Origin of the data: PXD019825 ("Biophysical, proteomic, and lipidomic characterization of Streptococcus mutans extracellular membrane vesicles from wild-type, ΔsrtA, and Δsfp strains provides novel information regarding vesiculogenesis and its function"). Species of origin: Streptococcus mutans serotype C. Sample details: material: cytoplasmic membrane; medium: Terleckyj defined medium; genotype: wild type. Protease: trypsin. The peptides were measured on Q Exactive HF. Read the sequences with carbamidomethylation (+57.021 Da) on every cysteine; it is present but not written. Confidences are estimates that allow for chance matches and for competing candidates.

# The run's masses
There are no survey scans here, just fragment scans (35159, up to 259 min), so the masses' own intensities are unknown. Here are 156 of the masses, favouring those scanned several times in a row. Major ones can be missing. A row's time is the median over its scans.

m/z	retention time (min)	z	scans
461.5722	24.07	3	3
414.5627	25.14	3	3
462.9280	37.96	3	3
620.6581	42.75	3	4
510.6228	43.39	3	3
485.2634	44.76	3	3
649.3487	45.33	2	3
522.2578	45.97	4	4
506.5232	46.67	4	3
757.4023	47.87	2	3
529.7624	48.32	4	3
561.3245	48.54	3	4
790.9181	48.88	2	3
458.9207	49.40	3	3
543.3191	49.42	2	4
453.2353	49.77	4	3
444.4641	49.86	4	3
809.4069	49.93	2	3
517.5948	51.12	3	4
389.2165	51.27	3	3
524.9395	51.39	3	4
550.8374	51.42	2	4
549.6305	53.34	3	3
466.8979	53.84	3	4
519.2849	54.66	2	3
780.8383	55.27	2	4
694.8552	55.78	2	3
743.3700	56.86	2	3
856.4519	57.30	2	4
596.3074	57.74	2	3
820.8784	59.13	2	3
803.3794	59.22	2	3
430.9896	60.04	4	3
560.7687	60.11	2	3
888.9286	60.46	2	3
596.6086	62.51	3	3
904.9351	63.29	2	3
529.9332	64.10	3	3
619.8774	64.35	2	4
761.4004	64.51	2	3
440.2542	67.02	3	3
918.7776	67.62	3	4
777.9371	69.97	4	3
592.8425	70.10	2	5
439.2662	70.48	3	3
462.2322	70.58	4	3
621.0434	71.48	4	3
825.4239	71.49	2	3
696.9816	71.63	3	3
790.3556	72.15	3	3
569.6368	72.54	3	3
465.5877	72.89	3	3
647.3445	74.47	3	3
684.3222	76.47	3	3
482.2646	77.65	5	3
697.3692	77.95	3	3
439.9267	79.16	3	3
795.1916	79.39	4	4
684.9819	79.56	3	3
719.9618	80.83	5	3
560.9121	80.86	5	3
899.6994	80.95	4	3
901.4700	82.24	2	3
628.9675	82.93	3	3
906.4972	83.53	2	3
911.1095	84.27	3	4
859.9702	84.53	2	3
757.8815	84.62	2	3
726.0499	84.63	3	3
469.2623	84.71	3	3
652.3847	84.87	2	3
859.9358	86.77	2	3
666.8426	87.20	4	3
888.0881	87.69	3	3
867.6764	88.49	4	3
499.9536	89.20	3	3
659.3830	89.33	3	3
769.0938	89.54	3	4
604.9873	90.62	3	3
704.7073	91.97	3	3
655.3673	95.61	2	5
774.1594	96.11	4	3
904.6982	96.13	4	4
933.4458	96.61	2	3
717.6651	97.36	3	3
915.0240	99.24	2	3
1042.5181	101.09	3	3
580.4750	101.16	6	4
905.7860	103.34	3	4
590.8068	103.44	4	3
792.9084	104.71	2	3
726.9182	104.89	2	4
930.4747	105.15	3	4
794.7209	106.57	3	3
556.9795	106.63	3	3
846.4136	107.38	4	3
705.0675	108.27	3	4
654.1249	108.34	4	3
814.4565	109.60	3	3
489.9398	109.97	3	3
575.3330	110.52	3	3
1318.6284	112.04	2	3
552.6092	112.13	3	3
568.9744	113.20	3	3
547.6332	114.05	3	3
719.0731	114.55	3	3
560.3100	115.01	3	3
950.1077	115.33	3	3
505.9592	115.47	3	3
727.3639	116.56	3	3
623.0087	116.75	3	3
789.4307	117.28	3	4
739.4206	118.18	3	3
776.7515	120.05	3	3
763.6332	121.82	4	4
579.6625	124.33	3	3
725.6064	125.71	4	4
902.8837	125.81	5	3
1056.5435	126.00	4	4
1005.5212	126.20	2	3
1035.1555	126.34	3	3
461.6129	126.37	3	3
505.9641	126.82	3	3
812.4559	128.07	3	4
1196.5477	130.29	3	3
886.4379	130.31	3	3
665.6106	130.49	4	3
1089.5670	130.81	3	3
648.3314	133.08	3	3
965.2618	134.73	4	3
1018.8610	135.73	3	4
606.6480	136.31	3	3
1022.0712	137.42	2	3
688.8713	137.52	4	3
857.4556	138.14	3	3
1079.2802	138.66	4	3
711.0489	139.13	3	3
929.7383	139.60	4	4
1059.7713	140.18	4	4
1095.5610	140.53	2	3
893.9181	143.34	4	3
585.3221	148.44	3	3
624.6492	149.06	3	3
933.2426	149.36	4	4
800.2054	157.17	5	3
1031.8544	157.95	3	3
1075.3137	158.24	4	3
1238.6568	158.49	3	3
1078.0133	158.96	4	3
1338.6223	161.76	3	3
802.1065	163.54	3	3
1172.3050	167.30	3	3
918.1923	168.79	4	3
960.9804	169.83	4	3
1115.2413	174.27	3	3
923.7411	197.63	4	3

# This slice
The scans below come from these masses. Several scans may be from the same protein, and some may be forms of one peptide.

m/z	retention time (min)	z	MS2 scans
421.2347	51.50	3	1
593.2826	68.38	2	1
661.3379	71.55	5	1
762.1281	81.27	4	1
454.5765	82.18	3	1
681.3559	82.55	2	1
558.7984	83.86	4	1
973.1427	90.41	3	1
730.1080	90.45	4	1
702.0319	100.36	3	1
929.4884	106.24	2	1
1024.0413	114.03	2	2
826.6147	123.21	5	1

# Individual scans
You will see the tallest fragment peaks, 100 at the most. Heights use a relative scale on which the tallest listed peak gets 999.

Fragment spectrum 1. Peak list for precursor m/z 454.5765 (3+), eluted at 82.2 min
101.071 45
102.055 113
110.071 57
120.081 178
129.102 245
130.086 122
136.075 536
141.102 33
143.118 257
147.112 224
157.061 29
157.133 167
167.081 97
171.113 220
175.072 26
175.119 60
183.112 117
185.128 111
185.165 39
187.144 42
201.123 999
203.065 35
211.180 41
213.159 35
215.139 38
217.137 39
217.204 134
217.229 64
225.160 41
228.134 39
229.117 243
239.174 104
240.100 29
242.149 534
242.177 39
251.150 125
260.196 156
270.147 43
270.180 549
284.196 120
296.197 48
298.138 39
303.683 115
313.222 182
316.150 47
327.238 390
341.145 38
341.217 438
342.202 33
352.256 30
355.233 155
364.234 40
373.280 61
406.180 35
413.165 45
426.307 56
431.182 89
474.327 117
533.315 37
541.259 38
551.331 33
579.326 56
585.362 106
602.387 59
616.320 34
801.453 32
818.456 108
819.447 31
Peak assignments: [(147.112, "y1 +K"), (260.196, "y2 +L"), (373.280, "y3 +L"), (187.144, "y3²⁺"), (474.327, "y4 +T"), (602.387, "y5 +Q"), (818.456, "y7 +SE"), (229.117, "b2 +DL"), (316.150, "b3 +S"), (129.102, "y1-H2O"), (130.086, "y1-NH3"), (585.362, "y5-NH3"), (298.138, "b3-H2O"), (413.165, "b4-H2O"), (201.123, "a2"), (101.071, "imm. Q"), (102.055, "imm. E")]
Top candidate: DLSDISEQTLLK
Confidence: 0.99
Alternatives: none

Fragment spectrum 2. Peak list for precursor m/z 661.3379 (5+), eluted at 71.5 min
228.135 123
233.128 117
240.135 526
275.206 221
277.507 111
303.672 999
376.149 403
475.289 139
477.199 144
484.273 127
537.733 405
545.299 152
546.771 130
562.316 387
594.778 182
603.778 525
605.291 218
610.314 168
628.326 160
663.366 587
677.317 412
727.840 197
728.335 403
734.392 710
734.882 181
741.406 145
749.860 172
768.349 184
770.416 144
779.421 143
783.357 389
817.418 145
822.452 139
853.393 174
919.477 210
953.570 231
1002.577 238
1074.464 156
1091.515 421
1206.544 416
Peak assignments: [(275.206, "y2 +KK"), (475.289, "y4 +AE"), (562.316, "y5 +S"), (663.366, "y6 +T"), (734.392, "y7 +A"), (919.477, "y9 +GQ"), (1091.515, "y11 +GD"), (1206.544, "y12 +D"), (603.778, "y12²⁺"), (677.317, "y13²⁺ +F"), (727.840, "y14²⁺ +T"), (628.326, "b6"), (741.406, "b7 +L"), (953.570, "b9 +VI"), (779.421, "b14²⁺"), (545.299, "y5-NH3"), (594.778, "y12-H2O²⁺"), (783.357, "y15-NH3²⁺"), (240.135, "b2-H2O"), (610.314, "b6-H2O"), (822.452, "b8-H2O"), (770.416, "b14-H2O²⁺"), (376.149, "int PYD"), (477.199, "int PYDT")]
Top candidate: EKGALELVIKPYDTYQTFDGDGQATSAEKK
Confidence: 0.90
Alternatives: none

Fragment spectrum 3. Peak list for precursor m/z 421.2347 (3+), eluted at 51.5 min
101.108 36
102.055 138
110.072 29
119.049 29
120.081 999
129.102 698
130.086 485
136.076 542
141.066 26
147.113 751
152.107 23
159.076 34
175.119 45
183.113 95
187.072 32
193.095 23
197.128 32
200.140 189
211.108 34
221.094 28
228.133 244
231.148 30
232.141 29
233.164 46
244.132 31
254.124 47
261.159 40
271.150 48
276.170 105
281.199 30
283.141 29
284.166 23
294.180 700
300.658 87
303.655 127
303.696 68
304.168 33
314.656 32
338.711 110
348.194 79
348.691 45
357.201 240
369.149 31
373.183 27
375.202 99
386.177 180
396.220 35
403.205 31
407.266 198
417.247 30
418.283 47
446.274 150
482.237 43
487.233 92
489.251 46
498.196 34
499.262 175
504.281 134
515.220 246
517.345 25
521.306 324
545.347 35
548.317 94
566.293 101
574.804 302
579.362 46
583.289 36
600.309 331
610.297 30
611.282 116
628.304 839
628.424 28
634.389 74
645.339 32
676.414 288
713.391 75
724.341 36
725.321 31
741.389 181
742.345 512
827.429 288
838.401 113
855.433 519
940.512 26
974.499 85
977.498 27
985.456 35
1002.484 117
Peak assignments: [(147.113, "y1 +K"), (294.180, "y2 +F"), (407.266, "y3 +L"), (521.306, "y4 +N"), (261.159, "y4²⁺"), (634.389, "y5 +L"), (574.804, "y9²⁺"), (228.133, "b2 +LN"), (499.262, "b4 +RD"), (628.304, "b5 +E"), (314.656, "b5²⁺"), (741.389, "b6 +L"), (855.433, "b7 +N"), (129.102, "y1-H2O"), (130.086, "y1-NH3"), (276.170, "y2-H2O"), (504.281, "y4-NH3"), (566.293, "y9-NH3²⁺"), (211.108, "b2-NH3"), (482.237, "b4-NH3"), (610.297, "b5-H2O"), (611.282, "b5-NH3"), (838.401, "b7-NH3"), (200.140, "a2"), (600.309, "a5"), (713.391, "a6"), (271.150, "int NR"), (375.202, "int NLF"), (386.177, "int NRD"), (515.220, "int NRDE"), (101.108, "imm. K"), (102.055, "imm. E"), (120.081, "imm. F")]
Top candidate: LNRDELNLFK
Confidence: 0.99
Alternatives: none
Another precursor seems to contribute: KGLFVYGEDPYLRK, charge 4, m/z 421.98; its peaks: b4 446.274, b5 545.347, y4 579.362, y5 676.414, y8 977.498

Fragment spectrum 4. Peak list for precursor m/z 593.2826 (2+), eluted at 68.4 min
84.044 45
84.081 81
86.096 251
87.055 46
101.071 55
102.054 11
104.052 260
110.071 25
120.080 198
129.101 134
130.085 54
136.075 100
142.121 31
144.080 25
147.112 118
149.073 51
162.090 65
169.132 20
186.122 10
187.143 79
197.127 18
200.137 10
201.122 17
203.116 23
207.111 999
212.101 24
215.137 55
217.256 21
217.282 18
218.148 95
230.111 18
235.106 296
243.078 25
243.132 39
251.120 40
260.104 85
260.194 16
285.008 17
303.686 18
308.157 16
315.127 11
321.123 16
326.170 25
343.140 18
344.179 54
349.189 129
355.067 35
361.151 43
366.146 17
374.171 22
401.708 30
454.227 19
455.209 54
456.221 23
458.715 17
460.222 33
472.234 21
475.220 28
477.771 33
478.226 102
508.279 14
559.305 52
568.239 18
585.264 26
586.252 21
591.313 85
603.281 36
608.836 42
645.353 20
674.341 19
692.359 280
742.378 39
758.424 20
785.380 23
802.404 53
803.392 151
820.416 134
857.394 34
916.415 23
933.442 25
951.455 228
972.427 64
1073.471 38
Peak assignments: [(147.112, "y1 +K"), (218.148, "y2 +A"), (349.189, "y3 +M"), (478.226, "y4 +E"), (591.313, "y5 +L"), (692.359, "y6 +T"), (820.416, "y7 +Q"), (951.455, "y8 +M"), (235.106, "b2 +SF"), (366.146, "b3 +M"), (129.101, "y1-H2O"), (130.085, "y1-NH3"), (200.137, "y2-H2O"), (201.122, "y2-NH3"), (460.222, "y4-H2O"), (802.404, "y7-H2O"), (803.392, "y7-NH3"), (401.708, "y7-H2O²⁺"), (933.442, "y8-H2O"), (207.111, "a2"), (187.143, "int TL-CO"), (197.127, "int TL-H2O"), (212.101, "int QT-H2O"), (215.137, "int TL"), (230.111, "int QT"), (243.132, "int LE"), (260.104, "int MQ"), (326.170, "int TLE-H2O"), (343.140, "int MQT-H2O"), (344.179, "int TLE"), (361.151, "int MQT"), (374.171, "int LEM"), (472.234, "int QTLE"), (475.220, "int TLEM"), (84.044, "imm. E-H2O"), (84.081, "imm. K-NH3"), (86.096, "imm. L/I"), (101.071, "imm. Q"), (102.054, "imm. E"), (104.052, "imm. M"), (120.080, "imm. F")]
Top candidate: SFMQTLEMAK
Confidence: 0.90
Alternatives: none

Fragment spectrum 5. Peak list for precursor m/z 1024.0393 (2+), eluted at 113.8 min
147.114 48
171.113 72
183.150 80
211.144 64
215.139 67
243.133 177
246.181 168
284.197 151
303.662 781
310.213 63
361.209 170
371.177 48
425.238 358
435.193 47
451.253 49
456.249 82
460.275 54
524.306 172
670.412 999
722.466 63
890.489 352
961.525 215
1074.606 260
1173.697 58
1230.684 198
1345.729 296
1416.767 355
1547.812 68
Peak assignments: nothing assigned
Top candidate: no reliable match

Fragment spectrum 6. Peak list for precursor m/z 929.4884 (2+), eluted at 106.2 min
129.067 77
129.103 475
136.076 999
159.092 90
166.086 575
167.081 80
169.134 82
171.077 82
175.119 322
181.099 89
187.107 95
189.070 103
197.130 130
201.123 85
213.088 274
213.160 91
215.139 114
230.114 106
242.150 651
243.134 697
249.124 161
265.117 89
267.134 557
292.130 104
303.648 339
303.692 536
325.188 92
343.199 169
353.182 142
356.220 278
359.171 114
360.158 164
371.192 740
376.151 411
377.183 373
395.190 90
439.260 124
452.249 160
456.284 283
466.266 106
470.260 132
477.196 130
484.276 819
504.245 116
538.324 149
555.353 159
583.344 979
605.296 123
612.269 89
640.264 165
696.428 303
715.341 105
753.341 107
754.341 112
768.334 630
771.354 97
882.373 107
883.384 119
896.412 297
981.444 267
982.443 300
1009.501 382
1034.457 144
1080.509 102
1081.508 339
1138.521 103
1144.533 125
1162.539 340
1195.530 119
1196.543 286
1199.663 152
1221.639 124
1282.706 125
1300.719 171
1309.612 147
Peak assignments: [(166.086, "y1 +F"), (267.134, "y2 +T"), (395.190, "y3 +Q"), (1162.539, "y9"), (129.067, "b2 +GA"), (242.150, "b3 +L"), (371.192, "b4 +E"), (484.276, "b5 +L"), (583.344, "b6 +V"), (696.428, "b7 +I"), (1199.663, "b11"), (1300.719, "b12 +T"), (249.124, "y2-H2O"), (377.183, "y3-H2O"), (1144.533, "y9-H2O"), (353.182, "b4-H2O"), (466.266, "b5-H2O"), (1282.706, "b12-H2O"), (343.199, "a4"), (456.284, "a5"), (555.353, "a6"), (213.160, "int LV"), (215.139, "int LE-CO"), (230.114, "int QT"), (243.134, "int LE"), (265.117, "int TY"), (292.130, "int YQ"), (356.220, "int LEL"), (376.151, "int PYD"), (477.196, "int PYDT"), (504.245, "int KPYD"), (640.264, "int PYDTY"), (136.076, "imm. Y")]
Top candidate: GALELVIKPYDTYQTF
Confidence: 0.99
Alternatives: none

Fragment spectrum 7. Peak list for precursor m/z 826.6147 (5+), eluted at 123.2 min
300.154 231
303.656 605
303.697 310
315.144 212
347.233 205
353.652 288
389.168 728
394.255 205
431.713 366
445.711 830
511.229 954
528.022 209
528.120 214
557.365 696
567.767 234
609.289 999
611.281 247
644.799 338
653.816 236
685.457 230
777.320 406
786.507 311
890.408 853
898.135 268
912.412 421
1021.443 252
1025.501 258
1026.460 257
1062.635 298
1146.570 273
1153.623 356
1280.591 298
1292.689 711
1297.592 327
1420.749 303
Peak assignments: [(347.233, "y3 +SLK"), (557.365, "y5 +PI"), (685.457, "y6 +K"), (786.507, "y7 +T"), (1062.635, "y9 +YL"), (1292.689, "y11 +DD"), (1420.749, "y13 +GA"), (898.135, "y25³⁺"), (353.652, "b7²⁺"), (777.320, "b8 +A"), (389.168, "b8²⁺"), (890.408, "b9 +I"), (445.711, "b9²⁺"), (1021.443, "b10 +M"), (511.229, "b10²⁺"), (567.767, "b11²⁺ +L"), (653.816, "b13²⁺ +TA"), (609.289, "b12-H2O²⁺"), (644.799, "b13-H2O²⁺"), (300.154, "int GLE")]
Top candidate: ASGDHTHAIMLTAMSEIEDKVTGLEAGADDYLTKPISLK
Confidence: 0.90
Alternatives: none

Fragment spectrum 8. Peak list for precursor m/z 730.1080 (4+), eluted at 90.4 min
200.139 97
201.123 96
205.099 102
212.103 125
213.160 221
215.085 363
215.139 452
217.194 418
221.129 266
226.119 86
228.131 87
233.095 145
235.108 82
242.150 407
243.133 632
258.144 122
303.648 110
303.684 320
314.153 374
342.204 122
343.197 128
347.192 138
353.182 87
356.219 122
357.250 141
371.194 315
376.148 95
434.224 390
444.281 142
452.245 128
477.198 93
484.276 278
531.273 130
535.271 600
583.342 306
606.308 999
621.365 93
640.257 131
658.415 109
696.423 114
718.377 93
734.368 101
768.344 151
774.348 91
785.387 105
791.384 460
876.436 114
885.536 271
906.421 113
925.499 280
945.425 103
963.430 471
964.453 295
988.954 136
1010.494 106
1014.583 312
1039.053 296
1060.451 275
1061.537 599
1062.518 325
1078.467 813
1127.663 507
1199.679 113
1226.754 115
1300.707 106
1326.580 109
Relative to scan 6, this peptide measures about 1059.44 Da heavier. Recurring here: that scan's b3, b4, b5, b6, b7, b11 and b12. Moved by the same mass: scan 6's y2 to 1326.580 (y13 here).
Peak assignments: [(347.192, "y3 +AEK"), (434.224, "y4 +S"), (535.271, "y5 +T"), (606.308, "y6 +A"), (734.368, "y7 +Q"), (791.384, "y8 +G"), (906.421, "y9 +D"), (963.430, "y10 +G"), (1078.467, "y11 +D"), (1326.580, "y13 +TF"), (242.150, "b3 +GAL"), (371.194, "b4 +E"), (484.276, "b5 +L"), (583.342, "b6 +V"), (696.423, "b7 +I"), (1199.679, "b11"), (1300.707, "b12 +T"), (258.144, "y2-H2O"), (774.348, "y8-NH3"), (945.425, "y10-H2O"), (1060.451, "y11-H2O"), (353.182, "b4-H2O"), (343.197, "a4"), (213.160, "int LV"), (215.139, "int LE-CO"), (243.133, "int LE"), (342.204, "int ELV"), (356.219, "int LEL"), (376.148, "int PYD"), (477.198, "int PYDT"), (640.257, "int PYDTY")]
Top candidate: GALELVIKPYDTYQTFDGDGQATSAEK
Confidence: 0.99
Alternatives: none

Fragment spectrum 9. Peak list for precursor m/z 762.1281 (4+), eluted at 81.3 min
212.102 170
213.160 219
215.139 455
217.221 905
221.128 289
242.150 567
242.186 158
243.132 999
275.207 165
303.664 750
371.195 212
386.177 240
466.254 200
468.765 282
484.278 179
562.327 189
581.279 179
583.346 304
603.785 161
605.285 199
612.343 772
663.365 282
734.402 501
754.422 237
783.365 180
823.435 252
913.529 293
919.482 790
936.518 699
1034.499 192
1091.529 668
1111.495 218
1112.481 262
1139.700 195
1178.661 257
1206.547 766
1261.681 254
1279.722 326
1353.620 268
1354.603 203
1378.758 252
Against scan 8, this peptide measures about 128.08 Da heavier. The peaks in common include scan 8's b3, b4, b5 and b6. Shifted by that mass: that scan's y5 to 663.365 (y6 here), y6 to 734.402 (y7 here), y8 to 919.482 (y9 here), y9 to 1034.499 (y10 here), y10 to 1091.529 (y11 here).
Peak assignments: [(275.207, "y2 +KK"), (562.327, "y5 +SAE"), (663.365, "y6 +T"), (734.402, "y7 +A"), (919.482, "y9 +GQ"), (1034.499, "y10 +D"), (1091.529, "y11 +G"), (1206.547, "y12 +D"), (603.785, "y12²⁺"), (1353.620, "y13 +F"), (1111.495, "y20²⁺"), (242.150, "b3 +GAL"), (371.195, "b4 +E"), (484.278, "b5 +L"), (583.346, "b6 +V"), (783.365, "y15-NH3²⁺")]
Top candidate: GALELVIKPYDTYQTFDGDGQATSAEKK
Confidence: 0.99
Alternatives: none
Another precursor seems to contribute: RNDLIPNLLETVK, charge 2, m/z 762.94; its peaks: b3 386.177, b5 612.343, b7 823.435, y8 913.529, b8 936.518, y10 1139.700, b12 1378.758

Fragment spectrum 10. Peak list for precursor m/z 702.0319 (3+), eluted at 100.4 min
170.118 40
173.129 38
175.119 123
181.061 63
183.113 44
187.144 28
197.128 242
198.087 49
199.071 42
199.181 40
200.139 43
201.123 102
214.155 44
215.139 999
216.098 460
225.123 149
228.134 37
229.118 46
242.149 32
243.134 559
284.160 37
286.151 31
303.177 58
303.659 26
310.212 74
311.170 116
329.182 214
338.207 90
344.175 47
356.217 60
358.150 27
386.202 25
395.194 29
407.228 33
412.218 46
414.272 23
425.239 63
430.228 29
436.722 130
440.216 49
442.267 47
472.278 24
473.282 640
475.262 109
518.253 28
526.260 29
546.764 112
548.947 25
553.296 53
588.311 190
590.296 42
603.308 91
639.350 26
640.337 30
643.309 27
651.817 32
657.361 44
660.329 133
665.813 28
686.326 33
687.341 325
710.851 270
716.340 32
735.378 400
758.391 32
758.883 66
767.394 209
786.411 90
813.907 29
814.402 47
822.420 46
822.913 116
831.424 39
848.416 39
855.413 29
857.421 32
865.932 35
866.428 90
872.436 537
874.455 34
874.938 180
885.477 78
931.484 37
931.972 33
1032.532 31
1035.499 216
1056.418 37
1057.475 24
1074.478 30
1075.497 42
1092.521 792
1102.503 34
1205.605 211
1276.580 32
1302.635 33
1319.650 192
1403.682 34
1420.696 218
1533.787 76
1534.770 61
Peak assignments: [(175.119, "y1 +R"), (303.177, "y2 +Q"), (473.282, "y4 +GL"), (588.311, "y5 +D"), (735.378, "y6 +F"), (872.436, "y7 +H"), (436.722, "y7²⁺"), (1035.499, "y8 +Y"), (518.253, "y8²⁺"), (1092.521, "y9 +G"), (546.764, "y9²⁺"), (1205.605, "y10 +L"), (603.308, "y10²⁺"), (1319.650, "y11 +N"), (660.329, "y11²⁺"), (1420.696, "y12 +T"), (710.851, "y12²⁺"), (1533.787, "y13 +L"), (767.394, "y13²⁺"), (831.424, "y14²⁺ +Q"), (874.938, "y15²⁺ +S"), (931.484, "y16²⁺ +I"), (243.134, "b2 +EL"), (356.217, "b3 +I"), (286.151, "y2-NH3"), (855.413, "y7-NH3"), (1075.497, "y9-NH3"), (651.817, "y11-NH3²⁺"), (758.391, "y13-H2O²⁺"), (822.420, "y14-H2O²⁺"), (822.913, "y14-NH3²⁺"), (865.932, "y15-H2O²⁺"), (866.428, "y15-NH3²⁺"), (225.123, "b2-H2O"), (338.207, "b3-H2O"), (425.239, "b4-H2O"), (553.296, "b5-H2O"), (215.139, "a2"), (173.129, "int IS-CO"), (183.113, "int IS-H2O"), (198.087, "int SQ-H2O"), (200.139, "int NL-CO"), (201.123, "int IS"), (214.155, "int QL-CO"), (216.098, "int SQ"), (228.134, "int NL"), (242.149, "int QL"), (311.170, "int ISQ-H2O"), (329.182, "int ISQ"), (358.150, "int GYH"), (386.202, "int TNLG"), (430.228, "int SQLT"), (442.267, "int LISQ")]
Top candidate: ELISQLTNLGYHFDGLQR
Confidence: 0.99
Alternatives: none

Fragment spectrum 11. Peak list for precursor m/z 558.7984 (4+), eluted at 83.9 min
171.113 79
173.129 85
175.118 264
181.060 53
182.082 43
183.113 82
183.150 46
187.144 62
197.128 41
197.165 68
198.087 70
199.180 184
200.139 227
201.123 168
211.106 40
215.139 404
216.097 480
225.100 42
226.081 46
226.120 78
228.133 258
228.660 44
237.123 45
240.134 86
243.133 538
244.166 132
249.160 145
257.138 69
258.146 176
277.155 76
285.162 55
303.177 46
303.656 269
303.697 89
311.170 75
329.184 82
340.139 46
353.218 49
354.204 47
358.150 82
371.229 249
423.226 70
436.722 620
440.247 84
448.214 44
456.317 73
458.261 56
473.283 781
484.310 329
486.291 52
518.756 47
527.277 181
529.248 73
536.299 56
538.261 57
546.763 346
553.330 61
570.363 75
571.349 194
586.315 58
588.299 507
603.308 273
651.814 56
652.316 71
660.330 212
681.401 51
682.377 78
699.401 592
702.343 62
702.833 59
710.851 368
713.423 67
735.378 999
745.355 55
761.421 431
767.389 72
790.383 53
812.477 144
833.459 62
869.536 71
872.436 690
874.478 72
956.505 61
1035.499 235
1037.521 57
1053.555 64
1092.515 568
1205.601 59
Compared with scan 10, the neutral mass is about 128.09 Da heavier. The peaks in common include scan 10's y8, y9, y9²⁺, y10, y10²⁺, y11²⁺, y12²⁺ and y13²⁺. Moved by the same mass: scan 10's b2 to 371.229 (b3 here), b3 to 484.310 (b4 here).
Peak assignments: [(175.118, "y1 +R"), (303.177, "y2 +Q"), (473.283, "y4 +GL"), (735.378, "y6 +FD"), (872.436, "y7 +H"), (436.722, "y7²⁺"), (1035.499, "y8 +Y"), (1092.515, "y9 +G"), (546.763, "y9²⁺"), (1205.601, "y10 +L"), (603.308, "y10²⁺"), (660.330, "y11²⁺ +N"), (710.851, "y12²⁺ +T"), (767.389, "y13²⁺ +L"), (258.146, "b2 +KE"), (371.229, "b3 +L"), (484.310, "b4 +I"), (571.349, "b5 +S"), (699.401, "b6 +Q"), (812.477, "b7 +L"), (651.814, "y11-NH3²⁺"), (702.343, "y12-NH3²⁺"), (240.134, "b2-H2O"), (353.218, "b3-H2O"), (354.204, "b3-NH3"), (553.330, "b5-H2O"), (681.401, "b6-H2O"), (682.377, "b6-NH3"), (956.505, "b17-H2O²⁺"), (456.317, "a4"), (171.113, "int LG"), (173.129, "int IS-CO"), (183.113, "int IS-H2O"), (187.144, "int LT-CO"), (197.128, "int LT-H2O"), (198.087, "int SQ-H2O"), (200.139, "int NL-CO"), (201.123, "int IS"), (215.139, "int LT"), (216.097, "int SQ"), (228.133, "int NL"), (243.133, "int EL"), (311.170, "int ISQ-H2O"), (329.184, "int ISQ"), (358.150, "int GYH"), (652.316, "y11-NH3²⁺+i")]
Top candidate: KELISQLTNLGYHFDGLQR
Confidence: 0.99
Alternatives: none

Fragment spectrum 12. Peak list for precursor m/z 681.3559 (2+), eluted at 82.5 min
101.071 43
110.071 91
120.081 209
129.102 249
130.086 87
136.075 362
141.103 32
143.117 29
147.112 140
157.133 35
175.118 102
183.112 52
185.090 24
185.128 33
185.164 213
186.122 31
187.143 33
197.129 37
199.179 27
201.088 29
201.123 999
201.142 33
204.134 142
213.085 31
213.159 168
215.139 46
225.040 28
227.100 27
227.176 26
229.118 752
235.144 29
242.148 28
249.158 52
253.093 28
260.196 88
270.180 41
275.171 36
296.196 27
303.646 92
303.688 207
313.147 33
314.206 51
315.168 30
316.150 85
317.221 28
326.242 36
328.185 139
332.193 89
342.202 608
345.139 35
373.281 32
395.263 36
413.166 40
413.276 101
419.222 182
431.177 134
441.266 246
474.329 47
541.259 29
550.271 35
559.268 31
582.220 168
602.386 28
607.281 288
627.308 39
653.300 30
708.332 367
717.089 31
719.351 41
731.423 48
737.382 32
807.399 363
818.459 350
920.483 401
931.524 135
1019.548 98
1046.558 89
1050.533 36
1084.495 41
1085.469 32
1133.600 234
The same neutral mass as scan 1, at another charge and at about the same time. The peaks in common include that scan's b2, b3, y1, y2, y3, y4, y5 and y7.
Peak assignments: [(147.112, "y1 +K"), (260.196, "y2 +L"), (373.281, "y3 +L"), (474.329, "y4 +T"), (602.386, "y5 +Q"), (731.423, "y6 +E"), (818.459, "y7 +S"), (1133.600, "y10 +SDI"), (229.118, "b2 +DL"), (316.150, "b3 +S"), (431.177, "b4 +D"), (129.102, "y1-H2O"), (130.086, "y1-NH3"), (413.166, "b4-H2O"), (201.123, "a2"), (345.139, "int SEQ"), (101.071, "imm. Q")]
Top candidate: DLSDISEQTLLK
Confidence: 0.90
Alternatives: none

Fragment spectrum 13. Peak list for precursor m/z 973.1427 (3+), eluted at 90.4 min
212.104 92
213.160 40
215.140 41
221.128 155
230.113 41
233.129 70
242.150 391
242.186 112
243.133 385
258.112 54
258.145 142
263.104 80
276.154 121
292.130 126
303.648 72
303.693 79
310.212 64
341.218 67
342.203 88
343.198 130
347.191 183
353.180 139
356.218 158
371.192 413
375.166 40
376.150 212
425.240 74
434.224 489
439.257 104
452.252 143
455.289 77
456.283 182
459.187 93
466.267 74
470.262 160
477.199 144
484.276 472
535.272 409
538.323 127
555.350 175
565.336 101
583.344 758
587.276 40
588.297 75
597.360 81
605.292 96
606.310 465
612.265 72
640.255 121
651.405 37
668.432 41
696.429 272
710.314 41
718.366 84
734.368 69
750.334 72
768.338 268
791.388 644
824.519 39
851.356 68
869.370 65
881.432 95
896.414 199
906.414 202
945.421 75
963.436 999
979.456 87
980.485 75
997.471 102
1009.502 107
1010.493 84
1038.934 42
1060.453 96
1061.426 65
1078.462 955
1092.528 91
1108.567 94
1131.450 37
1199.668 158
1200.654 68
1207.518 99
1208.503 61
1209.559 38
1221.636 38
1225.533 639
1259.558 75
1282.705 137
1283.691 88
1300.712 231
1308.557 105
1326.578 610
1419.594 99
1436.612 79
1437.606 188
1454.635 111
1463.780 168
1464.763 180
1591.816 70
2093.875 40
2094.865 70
Same neutral mass as scan 8, at another charge and at about the same time. Shared peaks include that scan's y5, y6, y7, y8, y9, y10, y11 and y13.
Peak assignments: [(276.154, "y2 +EK"), (347.191, "y3 +A"), (434.224, "y4 +S"), (535.272, "y5 +T"), (606.310, "y6 +A"), (734.368, "y7 +Q"), (791.388, "y8 +G"), (906.414, "y9 +D"), (963.436, "y10 +G"), (1078.462, "y11 +D"), (1225.533, "y12 +F"), (1326.578, "y13 +T"), (1454.635, "y14 +Q"), (2093.875, "y19"), (242.150, "b3 +GAL"), (371.192, "b4 +E"), (484.276, "b5 +L"), (583.344, "b6 +V"), (696.429, "b7 +I"), (824.519, "b8 +K"), (1199.668, "b11 +PYD"), (1300.712, "b12 +T"), (1463.780, "b13 +Y"), (1092.528, "b20²⁺"), (258.145, "y2-H2O"), (588.297, "y6-H2O"), (945.421, "y10-H2O"), (1060.453, "y11-H2O"), (1207.518, "y12-H2O"), (1208.503, "y12-NH3"), (1308.557, "y13-H2O"), (1437.606, "y14-NH3"), (1038.934, "y19-NH3²⁺"), (353.180, "b4-H2O"), (466.267, "b5-H2O"), (565.336, "b6-H2O"), (1282.705, "b12-H2O"), (1283.691, "b12-NH3"), (343.198, "a4"), (456.283, "a5"), (555.350, "a6"), (668.432, "a7"), (212.104, "int QT-H2O"), (213.160, "int LV"), (215.140, "int LE-CO"), (230.113, "int QT"), (242.186, "int IK"), (243.133, "int LE"), (263.104, "int FD"), (292.130, "int YQ"), (342.203, "int ELV"), (356.218, "int LEL"), (376.150, "int PYD"), (455.289, "int LELV"), (477.199, "int PYDT"), (2094.865, "y19+i")]
Top candidate: GALELVIKPYDTYQTFDGDGQATSAEK
Confidence: 0.99
Alternatives: none

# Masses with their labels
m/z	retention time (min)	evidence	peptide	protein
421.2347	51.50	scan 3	LNRDELNLFK	Aminoacyltransferase FemA (A0AAX1K4X7)
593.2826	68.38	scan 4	SFMQTLEMAK	Aminoacyltransferase FemA (A0AAX1K4X7)
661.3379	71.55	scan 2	EKGALELVIKPYDTYQTFDGDGQATSAEKK	Aminoacyltransferase FemA (A0AAX1K4X7)
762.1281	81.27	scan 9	GALELVIKPYDTYQTFDGDGQATSAEKK	Aminoacyltransferase FemA (A0AAX1K4X7)
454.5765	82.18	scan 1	DLSDISEQTLLK	Aminoacyltransferase FemA (A0AAX1K4X7)
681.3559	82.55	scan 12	DLSDISEQTLLK	Aminoacyltransferase FemA (A0AAX1K4X7)
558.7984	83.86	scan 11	KELISQLTNLGYHFDGLQR	Aminoacyltransferase FemA (A0AAX1K4X7)
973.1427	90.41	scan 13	GALELVIKPYDTYQTFDGDGQATSAEK	Aminoacyltransferase FemA (A0AAX1K4X7)
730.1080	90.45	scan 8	GALELVIKPYDTYQTFDGDGQATSAEK	Aminoacyltransferase FemA (A0AAX1K4X7)
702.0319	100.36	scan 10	ELISQLTNLGYHFDGLQR	Aminoacyltransferase FemA (A0AAX1K4X7)
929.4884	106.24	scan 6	GALELVIKPYDTYQTF	Aminoacyltransferase FemA (A0AAX1K4X7)
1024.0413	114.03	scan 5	unknown	-
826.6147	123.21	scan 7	ASGDHTHAIMLTAMSEIEDKVTGLEAGADDYLTKPISLK	Response regulator transcription factor (A0AAX1K4X9)

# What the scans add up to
- Scans 1, 2, 3, 4, 6, 8, 9, 10, 11, 12 and 13: 9 peptides of Aminoacyltransferase FemA (IGS65_004445, A0AAX1K4X7). These scans cover residues 22-31, 95-142, 156-167 and 190-199 of its 410 residues.